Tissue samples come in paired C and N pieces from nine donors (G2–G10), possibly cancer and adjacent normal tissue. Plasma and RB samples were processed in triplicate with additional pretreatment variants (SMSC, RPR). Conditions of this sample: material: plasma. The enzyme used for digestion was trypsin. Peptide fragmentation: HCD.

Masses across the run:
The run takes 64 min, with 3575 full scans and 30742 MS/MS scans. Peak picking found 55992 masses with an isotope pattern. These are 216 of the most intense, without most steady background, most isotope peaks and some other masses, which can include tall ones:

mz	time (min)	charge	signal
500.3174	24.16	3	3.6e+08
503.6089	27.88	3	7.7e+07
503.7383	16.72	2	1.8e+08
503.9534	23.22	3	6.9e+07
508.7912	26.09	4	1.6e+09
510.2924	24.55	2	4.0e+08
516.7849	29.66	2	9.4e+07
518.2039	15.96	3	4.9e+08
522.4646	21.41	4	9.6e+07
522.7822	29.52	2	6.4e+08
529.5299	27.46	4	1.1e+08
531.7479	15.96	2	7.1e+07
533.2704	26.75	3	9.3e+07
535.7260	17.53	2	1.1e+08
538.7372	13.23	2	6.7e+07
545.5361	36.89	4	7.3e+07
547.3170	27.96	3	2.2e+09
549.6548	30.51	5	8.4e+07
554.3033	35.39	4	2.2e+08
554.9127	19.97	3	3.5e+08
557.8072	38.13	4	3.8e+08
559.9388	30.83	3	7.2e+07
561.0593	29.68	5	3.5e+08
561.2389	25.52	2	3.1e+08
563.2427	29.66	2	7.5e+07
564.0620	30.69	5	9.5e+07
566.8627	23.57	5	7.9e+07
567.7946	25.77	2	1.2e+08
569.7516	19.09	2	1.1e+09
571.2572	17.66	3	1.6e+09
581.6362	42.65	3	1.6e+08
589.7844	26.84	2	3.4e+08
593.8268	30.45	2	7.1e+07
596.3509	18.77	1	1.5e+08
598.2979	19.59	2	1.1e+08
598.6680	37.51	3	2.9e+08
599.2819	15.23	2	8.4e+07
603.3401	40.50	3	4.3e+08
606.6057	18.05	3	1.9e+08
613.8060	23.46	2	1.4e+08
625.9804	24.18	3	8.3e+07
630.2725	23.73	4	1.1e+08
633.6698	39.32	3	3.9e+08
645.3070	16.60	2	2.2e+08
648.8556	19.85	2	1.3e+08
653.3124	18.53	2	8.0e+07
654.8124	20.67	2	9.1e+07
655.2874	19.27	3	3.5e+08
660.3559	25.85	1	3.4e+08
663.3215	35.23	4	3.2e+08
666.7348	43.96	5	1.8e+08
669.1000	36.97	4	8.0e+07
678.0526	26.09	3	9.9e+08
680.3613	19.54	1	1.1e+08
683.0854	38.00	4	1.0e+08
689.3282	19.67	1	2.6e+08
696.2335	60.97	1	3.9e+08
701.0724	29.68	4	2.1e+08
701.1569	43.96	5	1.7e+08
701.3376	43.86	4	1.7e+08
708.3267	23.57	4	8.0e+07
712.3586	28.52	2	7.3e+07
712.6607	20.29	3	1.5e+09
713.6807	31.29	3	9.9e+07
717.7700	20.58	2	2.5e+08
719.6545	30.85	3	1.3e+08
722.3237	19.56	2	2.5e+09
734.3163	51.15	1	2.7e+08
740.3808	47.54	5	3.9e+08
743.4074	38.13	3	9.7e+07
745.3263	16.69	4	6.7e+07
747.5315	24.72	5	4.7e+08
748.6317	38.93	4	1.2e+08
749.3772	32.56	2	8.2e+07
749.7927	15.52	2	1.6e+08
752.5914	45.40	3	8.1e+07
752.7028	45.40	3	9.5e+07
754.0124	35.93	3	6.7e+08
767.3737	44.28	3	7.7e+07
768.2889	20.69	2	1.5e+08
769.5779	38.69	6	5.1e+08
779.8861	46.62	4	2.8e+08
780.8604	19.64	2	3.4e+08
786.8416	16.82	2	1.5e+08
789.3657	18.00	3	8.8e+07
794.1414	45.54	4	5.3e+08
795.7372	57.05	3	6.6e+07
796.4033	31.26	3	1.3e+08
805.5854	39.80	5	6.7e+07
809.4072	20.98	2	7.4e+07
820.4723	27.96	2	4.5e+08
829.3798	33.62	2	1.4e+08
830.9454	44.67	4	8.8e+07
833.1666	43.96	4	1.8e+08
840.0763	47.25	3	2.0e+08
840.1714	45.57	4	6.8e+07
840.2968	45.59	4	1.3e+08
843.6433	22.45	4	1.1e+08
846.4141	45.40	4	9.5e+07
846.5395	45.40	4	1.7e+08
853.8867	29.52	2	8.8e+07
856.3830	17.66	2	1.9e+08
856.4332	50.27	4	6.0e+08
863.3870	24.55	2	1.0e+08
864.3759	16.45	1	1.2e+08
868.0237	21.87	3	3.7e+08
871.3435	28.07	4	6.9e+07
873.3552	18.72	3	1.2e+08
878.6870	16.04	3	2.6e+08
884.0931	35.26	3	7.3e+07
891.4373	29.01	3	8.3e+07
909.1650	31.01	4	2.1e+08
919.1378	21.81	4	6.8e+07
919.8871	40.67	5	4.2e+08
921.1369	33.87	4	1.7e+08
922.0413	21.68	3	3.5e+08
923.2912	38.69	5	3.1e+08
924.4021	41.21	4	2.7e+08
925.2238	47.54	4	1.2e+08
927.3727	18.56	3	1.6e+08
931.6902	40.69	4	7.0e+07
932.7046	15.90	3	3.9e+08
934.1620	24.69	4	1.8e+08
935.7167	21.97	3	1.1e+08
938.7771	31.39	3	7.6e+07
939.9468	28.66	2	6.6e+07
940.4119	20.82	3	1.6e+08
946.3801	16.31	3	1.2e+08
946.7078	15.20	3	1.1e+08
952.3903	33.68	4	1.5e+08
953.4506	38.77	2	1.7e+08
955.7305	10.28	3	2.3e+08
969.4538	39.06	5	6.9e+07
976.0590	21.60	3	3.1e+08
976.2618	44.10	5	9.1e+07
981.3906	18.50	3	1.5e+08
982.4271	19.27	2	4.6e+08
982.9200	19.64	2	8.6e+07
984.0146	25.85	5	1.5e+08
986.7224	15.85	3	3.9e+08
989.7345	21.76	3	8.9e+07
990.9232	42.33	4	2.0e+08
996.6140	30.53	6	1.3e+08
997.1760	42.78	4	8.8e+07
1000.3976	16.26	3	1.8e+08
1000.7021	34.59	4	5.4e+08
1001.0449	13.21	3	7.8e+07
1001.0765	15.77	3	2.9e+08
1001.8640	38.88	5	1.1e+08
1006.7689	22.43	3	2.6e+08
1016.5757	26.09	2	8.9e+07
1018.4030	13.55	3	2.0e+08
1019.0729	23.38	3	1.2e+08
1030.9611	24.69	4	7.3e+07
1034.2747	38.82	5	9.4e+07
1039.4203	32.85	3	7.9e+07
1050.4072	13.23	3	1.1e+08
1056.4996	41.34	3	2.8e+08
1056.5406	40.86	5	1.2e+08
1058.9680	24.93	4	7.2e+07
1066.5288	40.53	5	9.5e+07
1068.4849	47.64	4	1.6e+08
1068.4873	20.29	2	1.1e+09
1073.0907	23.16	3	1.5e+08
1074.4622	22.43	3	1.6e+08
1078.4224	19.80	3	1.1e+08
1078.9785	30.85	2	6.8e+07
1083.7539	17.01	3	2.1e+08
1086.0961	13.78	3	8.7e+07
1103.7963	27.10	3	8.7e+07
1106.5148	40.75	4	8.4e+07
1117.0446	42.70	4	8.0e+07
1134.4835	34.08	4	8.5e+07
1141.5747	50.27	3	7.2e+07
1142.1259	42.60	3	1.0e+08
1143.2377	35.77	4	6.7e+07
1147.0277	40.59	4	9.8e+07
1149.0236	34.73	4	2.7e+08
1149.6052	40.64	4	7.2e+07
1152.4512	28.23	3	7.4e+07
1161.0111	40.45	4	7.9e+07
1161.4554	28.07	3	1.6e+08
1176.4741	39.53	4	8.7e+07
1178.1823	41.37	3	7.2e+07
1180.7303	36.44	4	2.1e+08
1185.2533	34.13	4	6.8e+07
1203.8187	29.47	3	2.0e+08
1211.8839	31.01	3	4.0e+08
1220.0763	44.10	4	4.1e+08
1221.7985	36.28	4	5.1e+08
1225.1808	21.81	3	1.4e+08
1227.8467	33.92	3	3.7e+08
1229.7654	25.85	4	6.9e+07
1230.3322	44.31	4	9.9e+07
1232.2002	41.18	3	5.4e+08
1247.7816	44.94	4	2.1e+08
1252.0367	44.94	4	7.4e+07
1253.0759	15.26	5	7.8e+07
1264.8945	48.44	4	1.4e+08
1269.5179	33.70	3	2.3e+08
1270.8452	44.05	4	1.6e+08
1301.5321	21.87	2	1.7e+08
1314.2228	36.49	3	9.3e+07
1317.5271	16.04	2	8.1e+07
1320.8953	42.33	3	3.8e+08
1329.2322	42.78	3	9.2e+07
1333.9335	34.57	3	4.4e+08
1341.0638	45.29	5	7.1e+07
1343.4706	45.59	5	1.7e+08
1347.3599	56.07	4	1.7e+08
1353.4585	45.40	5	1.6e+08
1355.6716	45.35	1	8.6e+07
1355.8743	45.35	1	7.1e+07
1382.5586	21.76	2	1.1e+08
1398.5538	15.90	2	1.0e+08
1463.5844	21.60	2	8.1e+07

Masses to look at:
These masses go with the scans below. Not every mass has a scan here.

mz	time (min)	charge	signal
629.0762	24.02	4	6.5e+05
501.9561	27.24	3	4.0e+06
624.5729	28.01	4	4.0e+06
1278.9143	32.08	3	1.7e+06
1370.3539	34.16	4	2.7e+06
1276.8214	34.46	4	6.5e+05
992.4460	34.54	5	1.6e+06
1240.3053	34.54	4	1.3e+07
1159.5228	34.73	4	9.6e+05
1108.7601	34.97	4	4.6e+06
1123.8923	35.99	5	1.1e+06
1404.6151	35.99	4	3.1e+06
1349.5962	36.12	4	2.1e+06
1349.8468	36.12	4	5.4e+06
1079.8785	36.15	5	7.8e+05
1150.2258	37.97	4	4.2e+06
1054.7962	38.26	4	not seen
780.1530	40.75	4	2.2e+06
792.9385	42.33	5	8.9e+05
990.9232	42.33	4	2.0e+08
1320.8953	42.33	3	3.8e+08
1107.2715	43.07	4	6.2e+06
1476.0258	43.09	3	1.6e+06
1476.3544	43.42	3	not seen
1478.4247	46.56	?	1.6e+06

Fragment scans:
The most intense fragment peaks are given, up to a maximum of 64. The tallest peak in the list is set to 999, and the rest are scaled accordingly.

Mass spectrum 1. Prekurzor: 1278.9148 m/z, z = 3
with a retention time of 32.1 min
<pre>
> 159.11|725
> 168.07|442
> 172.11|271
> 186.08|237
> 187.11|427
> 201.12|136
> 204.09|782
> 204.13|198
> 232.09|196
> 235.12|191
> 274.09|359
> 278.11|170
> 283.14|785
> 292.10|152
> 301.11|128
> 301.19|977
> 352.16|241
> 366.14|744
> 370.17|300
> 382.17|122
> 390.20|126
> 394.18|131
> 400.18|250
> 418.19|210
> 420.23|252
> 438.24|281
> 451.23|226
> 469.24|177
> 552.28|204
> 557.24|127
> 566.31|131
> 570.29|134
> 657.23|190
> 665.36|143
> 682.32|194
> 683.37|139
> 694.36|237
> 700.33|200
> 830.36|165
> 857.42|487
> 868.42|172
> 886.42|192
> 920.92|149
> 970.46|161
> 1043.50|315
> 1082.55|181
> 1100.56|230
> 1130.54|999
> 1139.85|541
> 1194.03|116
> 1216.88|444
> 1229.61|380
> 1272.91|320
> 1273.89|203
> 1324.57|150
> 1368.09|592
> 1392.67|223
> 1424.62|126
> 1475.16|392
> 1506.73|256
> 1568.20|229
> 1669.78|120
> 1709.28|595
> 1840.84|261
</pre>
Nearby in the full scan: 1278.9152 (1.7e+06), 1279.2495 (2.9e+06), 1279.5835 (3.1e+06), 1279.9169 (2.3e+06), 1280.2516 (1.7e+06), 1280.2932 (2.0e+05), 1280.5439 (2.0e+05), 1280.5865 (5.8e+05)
Call: unknown

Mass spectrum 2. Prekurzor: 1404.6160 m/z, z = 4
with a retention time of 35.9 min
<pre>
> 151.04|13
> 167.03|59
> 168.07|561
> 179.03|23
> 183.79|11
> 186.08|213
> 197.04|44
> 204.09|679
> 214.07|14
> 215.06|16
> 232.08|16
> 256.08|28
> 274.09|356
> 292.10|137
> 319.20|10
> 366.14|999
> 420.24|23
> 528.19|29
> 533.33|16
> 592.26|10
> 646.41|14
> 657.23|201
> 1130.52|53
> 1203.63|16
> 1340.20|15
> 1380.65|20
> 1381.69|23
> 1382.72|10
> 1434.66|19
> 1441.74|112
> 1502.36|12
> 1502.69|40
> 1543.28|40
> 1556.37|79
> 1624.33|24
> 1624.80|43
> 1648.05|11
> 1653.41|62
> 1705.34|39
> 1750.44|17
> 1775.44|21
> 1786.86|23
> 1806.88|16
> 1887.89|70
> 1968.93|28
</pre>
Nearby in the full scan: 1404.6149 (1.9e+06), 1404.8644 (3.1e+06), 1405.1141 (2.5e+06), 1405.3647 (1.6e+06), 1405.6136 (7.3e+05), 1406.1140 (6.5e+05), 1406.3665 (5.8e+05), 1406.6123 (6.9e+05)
Call: MVSHHN[+2935.0368]LTTGATLINEQWLLTTAK at M+1
Assignment confidence: 90%
Assigned peaks:
y3	319.20
y4	420.24
y5	533.33
y6	646.41
y10	1203.63
b5	592.26
HexNAc-2H2O oxonium	168.07
HexNAc-H2O oxonium	186.08
HexNAc oxonium	204.09
NeuAc-H2O oxonium	274.09
NeuAc oxonium	292.10
HexHexNAc oxonium	366.14
Hex2HexNAc oxonium	528.19
HexHexNAcNeuAc oxonium	657.23
Y0^2	1340.20
Y1^2	1441.74
Y2^2	1543.28
Y4^2	1705.34

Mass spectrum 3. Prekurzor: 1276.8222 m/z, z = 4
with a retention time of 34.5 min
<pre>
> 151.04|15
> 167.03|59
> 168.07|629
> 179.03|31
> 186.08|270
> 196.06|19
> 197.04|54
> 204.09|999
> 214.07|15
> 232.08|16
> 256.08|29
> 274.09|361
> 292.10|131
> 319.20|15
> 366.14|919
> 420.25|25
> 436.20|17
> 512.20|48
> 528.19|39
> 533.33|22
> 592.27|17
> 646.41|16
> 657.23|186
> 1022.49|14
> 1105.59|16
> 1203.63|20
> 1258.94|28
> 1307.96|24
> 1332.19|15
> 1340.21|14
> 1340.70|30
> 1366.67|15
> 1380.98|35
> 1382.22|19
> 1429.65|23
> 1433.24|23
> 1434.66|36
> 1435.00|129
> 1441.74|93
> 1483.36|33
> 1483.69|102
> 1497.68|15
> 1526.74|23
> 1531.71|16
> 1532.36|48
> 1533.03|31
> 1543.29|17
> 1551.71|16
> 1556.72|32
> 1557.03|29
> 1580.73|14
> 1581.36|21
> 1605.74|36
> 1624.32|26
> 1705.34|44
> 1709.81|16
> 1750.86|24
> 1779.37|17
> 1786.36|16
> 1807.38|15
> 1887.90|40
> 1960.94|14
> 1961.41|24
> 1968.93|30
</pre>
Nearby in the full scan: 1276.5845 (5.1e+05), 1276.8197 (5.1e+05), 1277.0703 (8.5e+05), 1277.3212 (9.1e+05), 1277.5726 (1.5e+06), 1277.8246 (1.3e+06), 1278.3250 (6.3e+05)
Call: MVSHHN[+2424.8671]LTTGATLINEQWLLTTAK
Assignment confidence: 90%
Assigned peaks:
y3	319.20
y4	420.25
y5	533.33
y6	646.41
y10	1203.63
b5	592.27
HexNAc-2H2O oxonium	168.07
HexNAc-H2O oxonium	186.08
HexNAc oxonium	204.09
NeuAc-H2O oxonium	274.09
NeuAc oxonium	292.10
HexHexNAc oxonium	366.14
HexHexNAcFuc oxonium	512.20
Hex2HexNAc oxonium	528.19
HexHexNAcNeuAc oxonium	657.23
Y1^2	1441.74
Y2^2	1543.29
Y3^2	1624.32
Y4^2	1705.34
Y5^2	1786.36

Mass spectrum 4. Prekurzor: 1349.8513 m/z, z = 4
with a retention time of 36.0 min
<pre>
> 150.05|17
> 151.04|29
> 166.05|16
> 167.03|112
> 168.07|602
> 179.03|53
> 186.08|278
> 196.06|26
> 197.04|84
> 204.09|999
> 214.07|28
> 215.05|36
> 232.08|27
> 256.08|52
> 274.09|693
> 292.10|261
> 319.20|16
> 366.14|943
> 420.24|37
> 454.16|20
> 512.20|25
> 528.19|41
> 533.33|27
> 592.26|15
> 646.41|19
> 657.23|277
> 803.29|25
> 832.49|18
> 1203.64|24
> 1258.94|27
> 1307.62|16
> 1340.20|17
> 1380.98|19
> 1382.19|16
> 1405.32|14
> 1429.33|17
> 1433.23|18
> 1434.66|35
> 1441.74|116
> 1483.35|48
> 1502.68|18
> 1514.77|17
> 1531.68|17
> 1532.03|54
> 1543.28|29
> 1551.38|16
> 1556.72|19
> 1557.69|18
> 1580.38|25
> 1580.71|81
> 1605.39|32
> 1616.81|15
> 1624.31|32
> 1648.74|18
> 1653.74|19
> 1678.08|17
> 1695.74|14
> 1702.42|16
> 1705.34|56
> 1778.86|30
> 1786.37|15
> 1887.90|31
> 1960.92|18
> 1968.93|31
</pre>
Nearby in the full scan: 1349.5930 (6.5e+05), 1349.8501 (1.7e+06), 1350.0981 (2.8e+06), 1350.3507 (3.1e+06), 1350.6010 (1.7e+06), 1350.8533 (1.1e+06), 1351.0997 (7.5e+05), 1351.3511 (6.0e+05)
Call: MVSHHN[+2715.9626]LTTGATLINEQWLLTTAK at M+1
Assignment confidence: 90%
Assigned peaks:
y3	319.20
y4	420.24
y5	533.33
y6	646.41
y7	832.49
y10	1203.64
b5	592.26
HexNAc-2H2O oxonium	168.07
HexNAc-H2O oxonium	186.08
HexNAc oxonium	204.09
NeuAc-H2O oxonium	274.09
NeuAc oxonium	292.10
HexHexNAc oxonium	366.14
HexHexNAcFuc oxonium	512.20
Hex2HexNAc oxonium	528.19
HexHexNAcNeuAc oxonium	657.23
Y0^2	1340.20
Y1^2	1441.74
Y1+Fuc^2	1514.77
Y2^2	1543.28
Y3^2	1624.31
Y4^2	1705.34
Y5^2	1786.37

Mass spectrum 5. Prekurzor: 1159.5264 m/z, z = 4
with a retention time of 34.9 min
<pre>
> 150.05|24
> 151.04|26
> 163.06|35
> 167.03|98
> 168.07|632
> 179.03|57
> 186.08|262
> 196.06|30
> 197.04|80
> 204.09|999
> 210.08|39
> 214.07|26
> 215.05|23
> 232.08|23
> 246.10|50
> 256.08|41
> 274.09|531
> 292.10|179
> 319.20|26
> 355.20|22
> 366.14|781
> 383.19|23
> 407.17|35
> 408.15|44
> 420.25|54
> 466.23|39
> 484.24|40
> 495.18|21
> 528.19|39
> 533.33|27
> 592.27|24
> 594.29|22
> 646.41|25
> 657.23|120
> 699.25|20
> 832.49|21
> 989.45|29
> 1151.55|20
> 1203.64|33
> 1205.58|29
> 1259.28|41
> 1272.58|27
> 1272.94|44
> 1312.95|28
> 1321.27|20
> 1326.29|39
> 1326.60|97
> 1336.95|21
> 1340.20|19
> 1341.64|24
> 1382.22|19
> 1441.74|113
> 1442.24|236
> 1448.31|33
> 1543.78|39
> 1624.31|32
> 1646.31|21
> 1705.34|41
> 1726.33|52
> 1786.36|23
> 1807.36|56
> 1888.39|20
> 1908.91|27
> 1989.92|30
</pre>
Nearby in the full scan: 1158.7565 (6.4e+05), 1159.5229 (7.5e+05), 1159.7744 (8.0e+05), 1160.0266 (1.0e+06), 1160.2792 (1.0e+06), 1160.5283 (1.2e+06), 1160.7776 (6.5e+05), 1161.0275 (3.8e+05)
Call: MVSHHN[+1954.7036]LTTGATLINEQWLLTTAK at M+1
Assignment confidence: 90%
Assigned peaks:
y3	319.20
y4	420.25
y5	533.33
y6	646.41
y7	832.49
y10	1203.64
b5	592.27
HexNAc-2H2O oxonium	168.07
HexNAc-H2O oxonium	186.08
HexNAc oxonium	204.09
NeuAc-H2O oxonium	274.09
NeuAc oxonium	292.10
HexHexNAc oxonium	366.14
Hex2HexNAc oxonium	528.19
HexHexNAcNeuAc oxonium	657.23
Y0^2	1340.20
Y1^2	1441.74
Y3^2	1624.31
Y4^2	1705.34
Y5^2	1786.36
Y1^2 isotope	1442.24

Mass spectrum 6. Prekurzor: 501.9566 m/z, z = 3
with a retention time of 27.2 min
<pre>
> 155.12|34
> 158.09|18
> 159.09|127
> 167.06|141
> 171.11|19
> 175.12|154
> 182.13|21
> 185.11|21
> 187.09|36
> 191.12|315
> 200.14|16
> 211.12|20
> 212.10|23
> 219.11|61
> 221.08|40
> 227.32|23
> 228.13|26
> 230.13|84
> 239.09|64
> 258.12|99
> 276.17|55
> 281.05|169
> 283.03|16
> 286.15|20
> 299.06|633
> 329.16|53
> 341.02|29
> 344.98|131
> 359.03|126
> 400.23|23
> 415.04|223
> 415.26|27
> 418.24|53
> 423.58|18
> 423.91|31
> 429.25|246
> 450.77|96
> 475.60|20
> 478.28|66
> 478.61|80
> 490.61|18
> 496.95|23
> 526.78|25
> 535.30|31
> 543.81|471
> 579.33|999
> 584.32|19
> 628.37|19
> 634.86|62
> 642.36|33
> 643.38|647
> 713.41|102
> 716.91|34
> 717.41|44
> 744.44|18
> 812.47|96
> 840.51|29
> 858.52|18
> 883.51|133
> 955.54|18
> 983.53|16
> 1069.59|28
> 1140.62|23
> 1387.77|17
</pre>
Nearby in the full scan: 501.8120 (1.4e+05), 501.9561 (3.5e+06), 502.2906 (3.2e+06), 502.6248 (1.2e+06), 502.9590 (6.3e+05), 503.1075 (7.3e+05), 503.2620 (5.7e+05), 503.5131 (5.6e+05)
Call: AFKAWAVARLSQR
Assignment confidence: 99%
Assigned peaks:
y1	175.12
y7^2	415.26
y8^2	450.77
y9^2	543.81
y10^2	579.33
y11^2	643.38
y11^3	429.25
y12^2	716.91
y12^3	478.28
b2	219.11
b4	418.24
y1-17	158.09
y2-17	286.15
y5-17	642.36
y6-17	713.41
y7-17	812.47
y8-17	883.51
y9-17	1069.59
y9-17^2	535.30
y10-17	1140.62
y11-17^2	634.86
b4-18	400.23
a2	191.12
int. AV	171.11
int. KA	200.14
int. AW-28	230.13
int. AW	258.12
int. FK	276.17
int. AWA	329.16
imm W	159.09
y12^3 isotope	478.61
y12^2 isotope	717.41

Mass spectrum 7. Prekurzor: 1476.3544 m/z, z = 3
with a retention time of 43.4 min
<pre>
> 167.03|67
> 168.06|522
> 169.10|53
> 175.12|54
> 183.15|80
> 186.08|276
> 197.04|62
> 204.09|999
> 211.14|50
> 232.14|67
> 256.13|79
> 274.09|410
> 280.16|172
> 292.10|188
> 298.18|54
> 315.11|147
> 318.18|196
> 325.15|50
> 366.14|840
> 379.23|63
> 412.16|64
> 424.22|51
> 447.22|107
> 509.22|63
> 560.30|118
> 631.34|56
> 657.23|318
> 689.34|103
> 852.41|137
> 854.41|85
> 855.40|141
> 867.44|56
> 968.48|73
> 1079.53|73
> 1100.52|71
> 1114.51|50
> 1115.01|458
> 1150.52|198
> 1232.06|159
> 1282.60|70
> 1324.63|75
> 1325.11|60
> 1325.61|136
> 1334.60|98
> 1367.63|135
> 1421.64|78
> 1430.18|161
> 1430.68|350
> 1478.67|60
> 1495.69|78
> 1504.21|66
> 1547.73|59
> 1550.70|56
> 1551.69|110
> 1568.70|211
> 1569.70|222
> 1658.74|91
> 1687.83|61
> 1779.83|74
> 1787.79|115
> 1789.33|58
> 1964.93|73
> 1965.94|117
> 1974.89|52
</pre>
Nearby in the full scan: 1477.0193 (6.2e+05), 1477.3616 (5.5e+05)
Call: C[+57.0215]GPPPPIDNGDITSFPLSVYAPASSVEYQC[+57.0215]QNLYQ[+0.9840]LEGNK
Assignment confidence: 98%
Assigned peaks:
y3	318.18
y4	447.22
y5	560.30
y6	689.34
y7	852.41
y9	1079.53
y11	1367.63
y12	1495.69
y13	1658.74
y14	1787.79
y19^2	1115.01
y20^2	1150.52
y21^2	1232.06
y23^2	1325.11
y25^2	1430.18
b3	315.11
b4	412.16
b5	509.22
b13	1334.60
b14	1421.64
b15	1568.70
b19	1964.93
y12-17	1478.67
b15-18	1550.70
b15-17	1551.69
int. PAS	256.13
int. PLS-18	280.16
int. PLS	298.18
int. PLSVYA	631.34
y23^2 isotope	1325.61
y25^2 isotope	1430.68
b15 isotope	1569.70
b19 isotope	1965.94

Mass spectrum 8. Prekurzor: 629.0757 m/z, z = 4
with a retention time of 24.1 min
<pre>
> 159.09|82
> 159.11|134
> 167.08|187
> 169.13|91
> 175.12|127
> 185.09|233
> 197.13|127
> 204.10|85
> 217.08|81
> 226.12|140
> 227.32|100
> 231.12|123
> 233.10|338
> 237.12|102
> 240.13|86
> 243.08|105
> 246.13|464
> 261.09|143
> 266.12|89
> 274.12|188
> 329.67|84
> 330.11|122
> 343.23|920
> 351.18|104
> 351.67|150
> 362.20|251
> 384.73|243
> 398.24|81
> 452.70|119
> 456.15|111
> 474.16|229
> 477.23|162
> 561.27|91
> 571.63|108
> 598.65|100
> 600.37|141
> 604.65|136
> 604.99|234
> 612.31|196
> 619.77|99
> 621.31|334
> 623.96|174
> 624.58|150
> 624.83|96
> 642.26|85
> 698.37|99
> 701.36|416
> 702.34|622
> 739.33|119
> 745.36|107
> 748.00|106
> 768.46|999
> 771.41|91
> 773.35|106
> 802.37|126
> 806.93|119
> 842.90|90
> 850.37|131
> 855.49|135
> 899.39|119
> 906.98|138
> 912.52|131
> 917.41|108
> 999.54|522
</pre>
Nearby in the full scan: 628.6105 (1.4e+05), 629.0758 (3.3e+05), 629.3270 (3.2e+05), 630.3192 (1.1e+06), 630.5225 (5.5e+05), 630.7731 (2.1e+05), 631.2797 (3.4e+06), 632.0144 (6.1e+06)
Call: C[+57.0215]LVEKGDVAFVKHQTVPQN[+0.9840]TGGK
Assignment confidence: 55%
Assigned peaks:
y4	362.20
y5	477.23
y7	702.34
y7^2	351.67
y14^2	771.41
y15^2	806.93
b2	274.12
b7	802.37
b15^3	571.63
b16^3	604.65
b5-18	612.31
a2	246.13
p-18^4	624.58
p-17^4	624.83
b16^3 isotope	604.99

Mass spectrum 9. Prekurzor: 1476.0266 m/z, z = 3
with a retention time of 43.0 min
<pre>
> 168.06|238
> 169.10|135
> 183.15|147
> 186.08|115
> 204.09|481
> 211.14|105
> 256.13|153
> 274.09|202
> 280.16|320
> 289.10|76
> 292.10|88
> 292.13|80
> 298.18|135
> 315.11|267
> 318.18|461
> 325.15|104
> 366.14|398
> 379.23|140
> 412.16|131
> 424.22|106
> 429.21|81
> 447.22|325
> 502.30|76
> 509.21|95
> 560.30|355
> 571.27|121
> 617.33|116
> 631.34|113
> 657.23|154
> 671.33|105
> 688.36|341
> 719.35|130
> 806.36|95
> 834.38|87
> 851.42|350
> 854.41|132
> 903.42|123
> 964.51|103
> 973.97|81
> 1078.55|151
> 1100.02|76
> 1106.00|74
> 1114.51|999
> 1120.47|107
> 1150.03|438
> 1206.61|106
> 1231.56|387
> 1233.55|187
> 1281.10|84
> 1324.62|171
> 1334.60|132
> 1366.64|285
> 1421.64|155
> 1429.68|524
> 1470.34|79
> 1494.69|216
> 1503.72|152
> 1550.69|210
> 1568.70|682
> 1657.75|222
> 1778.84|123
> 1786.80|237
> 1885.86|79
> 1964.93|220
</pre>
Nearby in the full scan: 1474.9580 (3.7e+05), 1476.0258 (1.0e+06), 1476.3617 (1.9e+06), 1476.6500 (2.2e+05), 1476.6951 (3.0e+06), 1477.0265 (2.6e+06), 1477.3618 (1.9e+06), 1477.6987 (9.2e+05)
Relative to scan 7, this peptide measures about 0.98 Da lighter. Recurring here: that scan's b5, b13, b14, b15, b19, y3, y4 and y5. Shifted by that mass: scan 7's y6 to 688.36, y7 to 851.42, y9 to 1078.55, y11 to 1366.64, y12 to 1494.69.
Call: C[+57.0215]GPPPPIDNGDITSFPLSVYAPASSVEYQC[+57.0215]QNLYQLEGNK
Assignment confidence: 99%
Assigned peaks:
y3	318.18
y4	447.22
y5	560.30
y6	688.36
y7	851.42
y8	964.51
y9	1078.55
y10	1206.61
y11	1366.64
y12	1494.69
y13	1657.75
y14	1786.80
y15	1885.86
y19^2	1114.51
y20^2	1150.03
y21^2	1231.56
y22^2	1281.10
y23^2	1324.62
y25^2	1429.68
b3	315.11
b4	412.16
b5	509.21
b7	719.35
b8	834.38
b11	1120.47
b12	1233.55
b13	1334.60
b14	1421.64
b15	1568.70
b17	1778.84
b19	1964.93
y4-18	429.21
y6-17	671.33
y19-17^2	1106.00
b15-18	1550.69
p-17^3	1470.34
int. AP	169.10
int. PI-28	183.15
int. PI	211.14
int. PAS	256.13
int. PLS-18	280.16
int. QC[+57.0215]	289.10
int. YQ	292.13
int. PLS	298.18
int. PPPPI	502.30
int. PASSVE	571.27
int. PPPPID	617.33
int. PLSVYA	631.34

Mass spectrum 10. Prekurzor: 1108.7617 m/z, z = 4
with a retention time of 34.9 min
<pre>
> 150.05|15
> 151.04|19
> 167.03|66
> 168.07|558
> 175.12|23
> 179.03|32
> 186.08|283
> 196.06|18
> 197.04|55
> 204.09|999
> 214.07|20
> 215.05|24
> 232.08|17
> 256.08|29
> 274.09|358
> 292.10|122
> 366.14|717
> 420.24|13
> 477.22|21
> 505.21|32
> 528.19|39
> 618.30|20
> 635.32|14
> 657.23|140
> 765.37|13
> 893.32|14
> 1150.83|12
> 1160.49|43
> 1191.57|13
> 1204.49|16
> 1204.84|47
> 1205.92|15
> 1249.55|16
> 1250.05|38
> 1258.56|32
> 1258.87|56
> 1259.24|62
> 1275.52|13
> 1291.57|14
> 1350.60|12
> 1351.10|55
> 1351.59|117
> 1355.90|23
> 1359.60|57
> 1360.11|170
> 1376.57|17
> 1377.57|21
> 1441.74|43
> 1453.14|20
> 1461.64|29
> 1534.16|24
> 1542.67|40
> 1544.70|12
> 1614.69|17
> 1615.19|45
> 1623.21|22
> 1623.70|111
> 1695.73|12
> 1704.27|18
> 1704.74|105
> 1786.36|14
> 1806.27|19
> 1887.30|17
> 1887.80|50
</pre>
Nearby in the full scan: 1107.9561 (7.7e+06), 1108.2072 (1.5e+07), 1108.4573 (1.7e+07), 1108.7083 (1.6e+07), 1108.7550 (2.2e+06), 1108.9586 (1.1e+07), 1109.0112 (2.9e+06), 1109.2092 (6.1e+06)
Call: no confident match

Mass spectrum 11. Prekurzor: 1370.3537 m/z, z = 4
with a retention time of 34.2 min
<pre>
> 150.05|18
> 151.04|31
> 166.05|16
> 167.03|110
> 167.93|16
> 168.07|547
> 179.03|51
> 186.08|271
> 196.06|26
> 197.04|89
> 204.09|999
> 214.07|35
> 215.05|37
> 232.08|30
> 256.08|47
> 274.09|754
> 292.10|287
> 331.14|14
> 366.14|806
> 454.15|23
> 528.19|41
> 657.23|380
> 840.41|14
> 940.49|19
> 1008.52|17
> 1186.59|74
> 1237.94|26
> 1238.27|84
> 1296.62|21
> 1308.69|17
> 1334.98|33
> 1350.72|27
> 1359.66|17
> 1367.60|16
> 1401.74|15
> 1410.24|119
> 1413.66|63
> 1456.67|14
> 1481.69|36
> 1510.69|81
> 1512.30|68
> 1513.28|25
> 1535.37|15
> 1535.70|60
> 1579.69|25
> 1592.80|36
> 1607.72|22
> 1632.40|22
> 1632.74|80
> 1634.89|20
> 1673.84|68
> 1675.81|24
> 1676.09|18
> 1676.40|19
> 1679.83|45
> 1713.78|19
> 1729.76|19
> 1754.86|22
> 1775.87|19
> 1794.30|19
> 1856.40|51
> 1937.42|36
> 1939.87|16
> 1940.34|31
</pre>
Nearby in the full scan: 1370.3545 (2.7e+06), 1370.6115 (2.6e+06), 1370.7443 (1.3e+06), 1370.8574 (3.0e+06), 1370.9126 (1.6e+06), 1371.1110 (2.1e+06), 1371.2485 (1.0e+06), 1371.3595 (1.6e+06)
Call: unknown

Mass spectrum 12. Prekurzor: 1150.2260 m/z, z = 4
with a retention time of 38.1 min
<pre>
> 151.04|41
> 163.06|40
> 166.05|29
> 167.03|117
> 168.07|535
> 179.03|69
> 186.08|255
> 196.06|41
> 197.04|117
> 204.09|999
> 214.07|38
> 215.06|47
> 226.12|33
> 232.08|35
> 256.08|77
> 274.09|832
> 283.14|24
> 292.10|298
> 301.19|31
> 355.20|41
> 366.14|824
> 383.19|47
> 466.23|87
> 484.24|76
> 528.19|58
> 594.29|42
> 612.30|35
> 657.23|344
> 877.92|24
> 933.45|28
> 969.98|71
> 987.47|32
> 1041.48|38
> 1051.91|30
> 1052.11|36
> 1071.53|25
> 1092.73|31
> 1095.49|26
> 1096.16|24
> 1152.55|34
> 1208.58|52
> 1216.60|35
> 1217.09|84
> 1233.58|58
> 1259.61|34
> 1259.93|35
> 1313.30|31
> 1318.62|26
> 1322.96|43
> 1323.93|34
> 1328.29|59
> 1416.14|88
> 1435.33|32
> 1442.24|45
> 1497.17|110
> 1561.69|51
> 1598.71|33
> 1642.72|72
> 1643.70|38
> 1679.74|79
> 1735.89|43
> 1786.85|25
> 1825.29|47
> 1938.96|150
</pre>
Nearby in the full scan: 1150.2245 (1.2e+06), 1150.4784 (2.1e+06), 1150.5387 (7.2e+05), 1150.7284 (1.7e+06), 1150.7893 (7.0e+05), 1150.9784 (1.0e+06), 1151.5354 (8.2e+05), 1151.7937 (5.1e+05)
Call: not identified

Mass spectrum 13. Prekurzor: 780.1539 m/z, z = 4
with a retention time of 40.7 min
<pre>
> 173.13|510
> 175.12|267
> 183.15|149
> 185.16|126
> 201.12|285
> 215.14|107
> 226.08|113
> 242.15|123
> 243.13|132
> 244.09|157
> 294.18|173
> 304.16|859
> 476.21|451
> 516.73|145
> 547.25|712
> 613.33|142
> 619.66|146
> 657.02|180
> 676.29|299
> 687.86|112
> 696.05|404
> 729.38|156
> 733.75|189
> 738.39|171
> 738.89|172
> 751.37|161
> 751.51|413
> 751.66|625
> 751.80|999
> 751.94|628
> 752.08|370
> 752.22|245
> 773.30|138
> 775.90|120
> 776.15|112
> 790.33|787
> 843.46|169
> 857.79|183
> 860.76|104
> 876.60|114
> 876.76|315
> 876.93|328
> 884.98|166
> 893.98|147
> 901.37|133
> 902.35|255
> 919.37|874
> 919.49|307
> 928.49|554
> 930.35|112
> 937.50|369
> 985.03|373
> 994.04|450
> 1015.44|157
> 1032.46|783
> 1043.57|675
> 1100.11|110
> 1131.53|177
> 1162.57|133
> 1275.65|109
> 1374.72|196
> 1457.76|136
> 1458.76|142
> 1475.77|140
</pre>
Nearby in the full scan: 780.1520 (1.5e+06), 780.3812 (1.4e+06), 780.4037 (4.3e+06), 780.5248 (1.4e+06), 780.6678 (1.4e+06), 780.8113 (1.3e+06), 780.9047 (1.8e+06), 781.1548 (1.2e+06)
Call: SILQMSLDHHIVTPLTSLVIENEAGDER
Assignment confidence: 99%
Assigned peaks:
y1	175.12
y2	304.16
y4	476.21
y5	547.25
y6	676.29
y7	790.33
y8	919.37
y9	1032.46
y9^2	516.73
y10	1131.53
b2	201.12
b10	1162.57
b11	1275.65
b12	1374.72
b12^2	687.86
b13	1475.77
b13^2	738.39
b15^2	843.46
b16^2	893.98
b17^2	937.50
b18^2	994.04
b19^2	1043.57
b19^3	696.05
b20^2	1100.11
b20^3	733.75
b23^3	857.79
y7-17	773.30
y8-18	901.37
y8-17	902.35
y9-17	1015.44
b13-18	1457.76
b13-18^2	729.38
b16-18^2	884.98
b17-18^2	928.49
b18-18^2	985.03
a2	173.13
p-17^4	775.90
int. LT	215.14
int. EN-18	226.08
int. LQ	242.15
int. IE	243.13
int. EN	244.09
b13^2 isotope	738.89
p-17^4 isotope	776.15
b13-18 isotope	1458.76

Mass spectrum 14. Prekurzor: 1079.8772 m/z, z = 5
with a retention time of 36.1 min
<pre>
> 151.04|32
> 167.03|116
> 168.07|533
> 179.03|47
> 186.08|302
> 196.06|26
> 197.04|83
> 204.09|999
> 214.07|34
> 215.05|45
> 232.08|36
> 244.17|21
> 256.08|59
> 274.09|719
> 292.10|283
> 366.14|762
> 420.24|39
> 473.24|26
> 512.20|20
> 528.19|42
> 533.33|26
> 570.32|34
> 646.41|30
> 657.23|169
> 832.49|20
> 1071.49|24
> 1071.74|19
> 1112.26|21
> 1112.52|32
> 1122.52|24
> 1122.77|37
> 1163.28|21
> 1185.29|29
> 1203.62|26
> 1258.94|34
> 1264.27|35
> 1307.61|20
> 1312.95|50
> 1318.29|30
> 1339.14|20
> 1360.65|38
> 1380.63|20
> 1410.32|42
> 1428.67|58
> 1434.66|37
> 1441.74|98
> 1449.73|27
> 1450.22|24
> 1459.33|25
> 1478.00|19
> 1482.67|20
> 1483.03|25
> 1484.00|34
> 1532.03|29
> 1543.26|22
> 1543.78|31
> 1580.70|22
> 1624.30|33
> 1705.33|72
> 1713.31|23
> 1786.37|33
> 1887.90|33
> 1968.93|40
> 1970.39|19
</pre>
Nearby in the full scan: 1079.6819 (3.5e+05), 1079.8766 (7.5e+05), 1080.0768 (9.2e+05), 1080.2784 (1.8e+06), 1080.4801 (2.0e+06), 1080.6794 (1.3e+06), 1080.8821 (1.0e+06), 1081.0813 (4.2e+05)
Call: MVSHHN[+2715.9626]LTTGATLINEQWLLTTAK
Assignment confidence: 90%
Assigned peaks:
y4	420.24
y5	533.33
y6	646.41
y7	832.49
HexNAc-2H2O oxonium	168.07
HexNAc-H2O oxonium	186.08
HexNAc oxonium	204.09
NeuAc-H2O oxonium	274.09
NeuAc oxonium	292.10
HexHexNAc oxonium	366.14
HexHexNAcFuc oxonium	512.20
Hex2HexNAc oxonium	528.19
HexHexNAcNeuAc oxonium	657.23
Y1^2	1441.74
Y3^2	1624.30
Y4^2	1705.33
Y5^2	1786.37

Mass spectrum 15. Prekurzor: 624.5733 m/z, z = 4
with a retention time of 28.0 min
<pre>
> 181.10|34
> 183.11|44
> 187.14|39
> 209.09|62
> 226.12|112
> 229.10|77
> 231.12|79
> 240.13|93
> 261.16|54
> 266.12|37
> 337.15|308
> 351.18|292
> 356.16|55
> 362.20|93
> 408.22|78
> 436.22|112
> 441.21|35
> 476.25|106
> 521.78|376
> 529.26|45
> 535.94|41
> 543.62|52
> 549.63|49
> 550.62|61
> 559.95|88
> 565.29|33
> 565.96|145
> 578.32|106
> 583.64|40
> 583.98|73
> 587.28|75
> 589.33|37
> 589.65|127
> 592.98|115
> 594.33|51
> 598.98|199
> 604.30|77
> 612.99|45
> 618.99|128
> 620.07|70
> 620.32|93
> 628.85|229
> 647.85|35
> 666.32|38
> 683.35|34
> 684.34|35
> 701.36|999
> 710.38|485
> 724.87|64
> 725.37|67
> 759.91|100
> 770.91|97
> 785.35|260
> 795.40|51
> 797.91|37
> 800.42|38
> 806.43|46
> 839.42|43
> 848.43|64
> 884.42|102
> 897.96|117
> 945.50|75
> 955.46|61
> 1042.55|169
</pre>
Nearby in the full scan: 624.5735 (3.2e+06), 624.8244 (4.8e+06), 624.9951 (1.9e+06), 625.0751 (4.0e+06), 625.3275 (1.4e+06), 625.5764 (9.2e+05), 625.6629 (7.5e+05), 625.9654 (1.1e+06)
Call: C[+39.9949]LVEKGDVAFVKHQTVPQNTGGK
Assignment confidence: 70%
Assigned peaks:
y3	261.16
y4	362.20
y5	476.25
y6	604.30
y7	701.36
y7^2	351.18
y8	800.42
y12^2	647.85
y14^2	770.91
y15^2	806.43
b3	356.16
b7	785.35
b8	884.42
b9	955.46
b14^2	797.91
b15^2	848.43
b15^3	565.96
b16^2	897.96
b16^3	598.98
y6-17	587.28
y7-18	683.35
y7-17	684.34
b13-18^2	724.87
b15-18^2	839.42
a2	229.10
p-18^4	620.07
p-17^4	620.32
int. PQ	226.12
int. HQ	266.12
int. PQNT	441.21
b13-18^2 isotope	725.37

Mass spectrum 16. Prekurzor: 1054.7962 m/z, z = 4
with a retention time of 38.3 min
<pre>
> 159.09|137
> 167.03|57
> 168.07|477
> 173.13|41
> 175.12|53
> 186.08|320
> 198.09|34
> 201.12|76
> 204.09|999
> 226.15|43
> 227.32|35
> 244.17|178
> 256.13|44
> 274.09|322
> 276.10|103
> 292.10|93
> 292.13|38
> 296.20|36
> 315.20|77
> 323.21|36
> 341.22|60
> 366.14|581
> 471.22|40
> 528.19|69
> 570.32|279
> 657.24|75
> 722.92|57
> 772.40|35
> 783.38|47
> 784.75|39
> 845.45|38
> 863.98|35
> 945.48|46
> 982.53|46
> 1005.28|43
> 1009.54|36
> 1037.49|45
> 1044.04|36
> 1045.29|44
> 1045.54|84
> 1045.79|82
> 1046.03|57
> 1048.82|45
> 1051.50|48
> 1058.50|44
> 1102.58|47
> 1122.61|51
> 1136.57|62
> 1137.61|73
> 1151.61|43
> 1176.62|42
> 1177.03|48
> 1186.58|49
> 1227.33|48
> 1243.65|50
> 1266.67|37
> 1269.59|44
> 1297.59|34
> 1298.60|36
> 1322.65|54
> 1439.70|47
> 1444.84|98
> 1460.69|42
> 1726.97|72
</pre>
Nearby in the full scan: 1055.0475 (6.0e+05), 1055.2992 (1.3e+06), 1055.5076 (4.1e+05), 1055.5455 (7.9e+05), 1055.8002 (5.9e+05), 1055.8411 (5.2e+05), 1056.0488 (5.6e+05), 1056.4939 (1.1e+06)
Call: SSQSVLYSSNNKNYLAWYQQKPGQPPKLLIYWASTR
Assignment confidence: 60%
Assigned peaks:
y1	175.12
y6	783.38
y8	1009.54
y9	1122.61
y12	1444.84
y12^2	722.92
y15	1726.97
y15^2	863.98
y19^2	1137.61
b23^2	1322.65
b5-18	471.22
imm W	159.09

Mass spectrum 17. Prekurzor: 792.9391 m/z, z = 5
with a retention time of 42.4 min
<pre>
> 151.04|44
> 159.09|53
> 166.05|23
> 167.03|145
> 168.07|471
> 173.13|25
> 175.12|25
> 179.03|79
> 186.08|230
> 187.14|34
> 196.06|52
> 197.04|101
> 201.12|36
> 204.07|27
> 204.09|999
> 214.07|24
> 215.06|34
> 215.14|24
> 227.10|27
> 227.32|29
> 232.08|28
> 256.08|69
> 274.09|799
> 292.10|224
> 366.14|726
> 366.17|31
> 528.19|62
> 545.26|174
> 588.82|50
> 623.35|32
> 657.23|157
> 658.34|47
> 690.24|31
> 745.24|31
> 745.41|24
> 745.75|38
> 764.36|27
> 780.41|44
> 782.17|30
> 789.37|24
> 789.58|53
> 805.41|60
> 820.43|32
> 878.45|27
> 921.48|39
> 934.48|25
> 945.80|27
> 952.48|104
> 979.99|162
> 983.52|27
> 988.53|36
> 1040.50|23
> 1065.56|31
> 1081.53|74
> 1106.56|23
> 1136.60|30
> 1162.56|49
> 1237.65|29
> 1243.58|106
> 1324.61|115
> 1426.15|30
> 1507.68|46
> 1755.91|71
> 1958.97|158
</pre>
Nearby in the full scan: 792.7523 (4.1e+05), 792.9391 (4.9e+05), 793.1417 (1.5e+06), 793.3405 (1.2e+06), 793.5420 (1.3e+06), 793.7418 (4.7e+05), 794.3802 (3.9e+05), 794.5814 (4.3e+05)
Call: YLGN[+2204.7724]ATAIFFLPDEGK
Assignment confidence: 90%
Assigned peaks:
y5	545.26
y6	658.34
y7	805.41
y8	952.48
y9	1065.56
y10	1136.60
y11	1237.65
b9-17	934.48
b10-17	1081.53
HexNAc-2H2O oxonium	168.07
HexNAc-H2O oxonium	186.08
HexNAc oxonium	204.09
NeuAc-H2O oxonium	274.09
NeuAc oxonium	292.10
HexHexNAc oxonium	366.14
Hex2HexNAc oxonium	528.19
HexHexNAcNeuAc oxonium	657.23
Y0^2	878.45
Y1^2	979.99
Y3^2	1162.56
Y4^2	1243.58
Y5^2	1324.61
Y0	1755.91
Y1	1958.97

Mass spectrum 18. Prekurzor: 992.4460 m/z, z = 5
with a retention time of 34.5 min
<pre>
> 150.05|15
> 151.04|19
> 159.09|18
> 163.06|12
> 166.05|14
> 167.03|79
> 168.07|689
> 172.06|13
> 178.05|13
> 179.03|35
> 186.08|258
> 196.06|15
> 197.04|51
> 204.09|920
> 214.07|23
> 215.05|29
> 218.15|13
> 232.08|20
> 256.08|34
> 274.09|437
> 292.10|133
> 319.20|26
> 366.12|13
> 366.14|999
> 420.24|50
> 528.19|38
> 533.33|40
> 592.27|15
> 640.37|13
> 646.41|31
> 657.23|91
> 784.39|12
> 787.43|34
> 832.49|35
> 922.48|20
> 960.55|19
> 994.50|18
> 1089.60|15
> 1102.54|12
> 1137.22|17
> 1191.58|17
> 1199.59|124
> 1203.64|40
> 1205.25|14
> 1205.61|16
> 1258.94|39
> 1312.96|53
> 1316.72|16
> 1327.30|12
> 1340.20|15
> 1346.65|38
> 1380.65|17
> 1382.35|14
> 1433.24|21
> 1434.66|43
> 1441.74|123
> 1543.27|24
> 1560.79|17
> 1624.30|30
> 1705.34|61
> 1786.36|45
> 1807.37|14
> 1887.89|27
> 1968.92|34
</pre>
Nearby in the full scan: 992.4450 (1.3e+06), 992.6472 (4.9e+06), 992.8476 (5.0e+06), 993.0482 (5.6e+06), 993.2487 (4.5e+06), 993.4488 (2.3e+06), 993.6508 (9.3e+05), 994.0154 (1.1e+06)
Call: MVSHHN[+2278.8092]LTTGATLINEQWLLTTAK
Assignment confidence: 90%
Assigned peaks:
y2	218.15
y3	319.20
y4	420.24
y5	533.33
y6	646.41
y7	832.49
y8	960.55
y9	1089.60
y10	1203.64
y11	1316.72
b5	592.27
b13-17	1346.65
HexNAc-2H2O oxonium	168.07
HexNAc-H2O oxonium	186.08
HexNAc oxonium	204.09
NeuAc-H2O oxonium	274.09
NeuAc oxonium	292.10
HexHexNAc oxonium	366.14
Hex2HexNAc oxonium	528.19
HexHexNAcNeuAc oxonium	657.23
Y4^3	1137.22
Y0^2	1340.20
Y1^2	1441.74
Y2^2	1543.27
Y3^2	1624.30
Y4^2	1705.34
Y5^2	1786.36
imm W	159.09

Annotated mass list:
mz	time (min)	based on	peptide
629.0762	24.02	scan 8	C[+57.0215]LVEKGDVAFVKHQTVPQN[+0.9840]TGGK (uncertain)
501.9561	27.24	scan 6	AFKAWAVARLSQR
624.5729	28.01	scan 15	C[+39.9949]LVEKGDVAFVKHQTVPQNTGGK (uncertain)
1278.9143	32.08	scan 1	not assigned
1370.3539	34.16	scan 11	not assigned
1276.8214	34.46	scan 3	MVSHHN[+2424.8671]LTTGATLINEQWLLTTAK
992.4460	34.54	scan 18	MVSHHN[+2278.8092]LTTGATLINEQWLLTTAK
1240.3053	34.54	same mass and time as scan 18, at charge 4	MVSHHN[+2278.8092]LTTGATLINEQWLLTTAK
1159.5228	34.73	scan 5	MVSHHN[+1954.7036]LTTGATLINEQWLLTTAK at M+1
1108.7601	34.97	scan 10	not assigned
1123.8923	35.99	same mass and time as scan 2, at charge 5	MVSHHN[+2935.0368]LTTGATLINEQWLLTTAK at M+1
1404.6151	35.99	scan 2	MVSHHN[+2935.0368]LTTGATLINEQWLLTTAK at M+1
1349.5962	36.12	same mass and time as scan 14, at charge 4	MVSHHN[+2715.9626]LTTGATLINEQWLLTTAK
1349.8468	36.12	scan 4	MVSHHN[+2715.9626]LTTGATLINEQWLLTTAK at M+1
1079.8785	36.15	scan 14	MVSHHN[+2715.9626]LTTGATLINEQWLLTTAK
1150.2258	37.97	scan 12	not assigned
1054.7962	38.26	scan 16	SSQSVLYSSNNKNYLAWYQQKPGQPPKLLIYWASTR (uncertain)
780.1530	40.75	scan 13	SILQMSLDHHIVTPLTSLVIENEAGDER
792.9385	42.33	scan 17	YLGN[+2204.7724]ATAIFFLPDEGK
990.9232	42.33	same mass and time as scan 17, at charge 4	YLGN[+2204.7724]ATAIFFLPDEGK
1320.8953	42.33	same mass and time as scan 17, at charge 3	YLGN[+2204.7724]ATAIFFLPDEGK
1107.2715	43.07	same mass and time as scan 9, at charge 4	C[+57.0215]GPPPPIDNGDITSFPLSVYAPASSVEYQC[+57.0215]QNLYQLEGNK
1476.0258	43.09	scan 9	C[+57.0215]GPPPPIDNGDITSFPLSVYAPASSVEYQC[+57.0215]QNLYQLEGNK
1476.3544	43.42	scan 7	C[+57.0215]GPPPPIDNGDITSFPLSVYAPASSVEYQC[+57.0215]QNLYQ[+0.9840]LEGNK
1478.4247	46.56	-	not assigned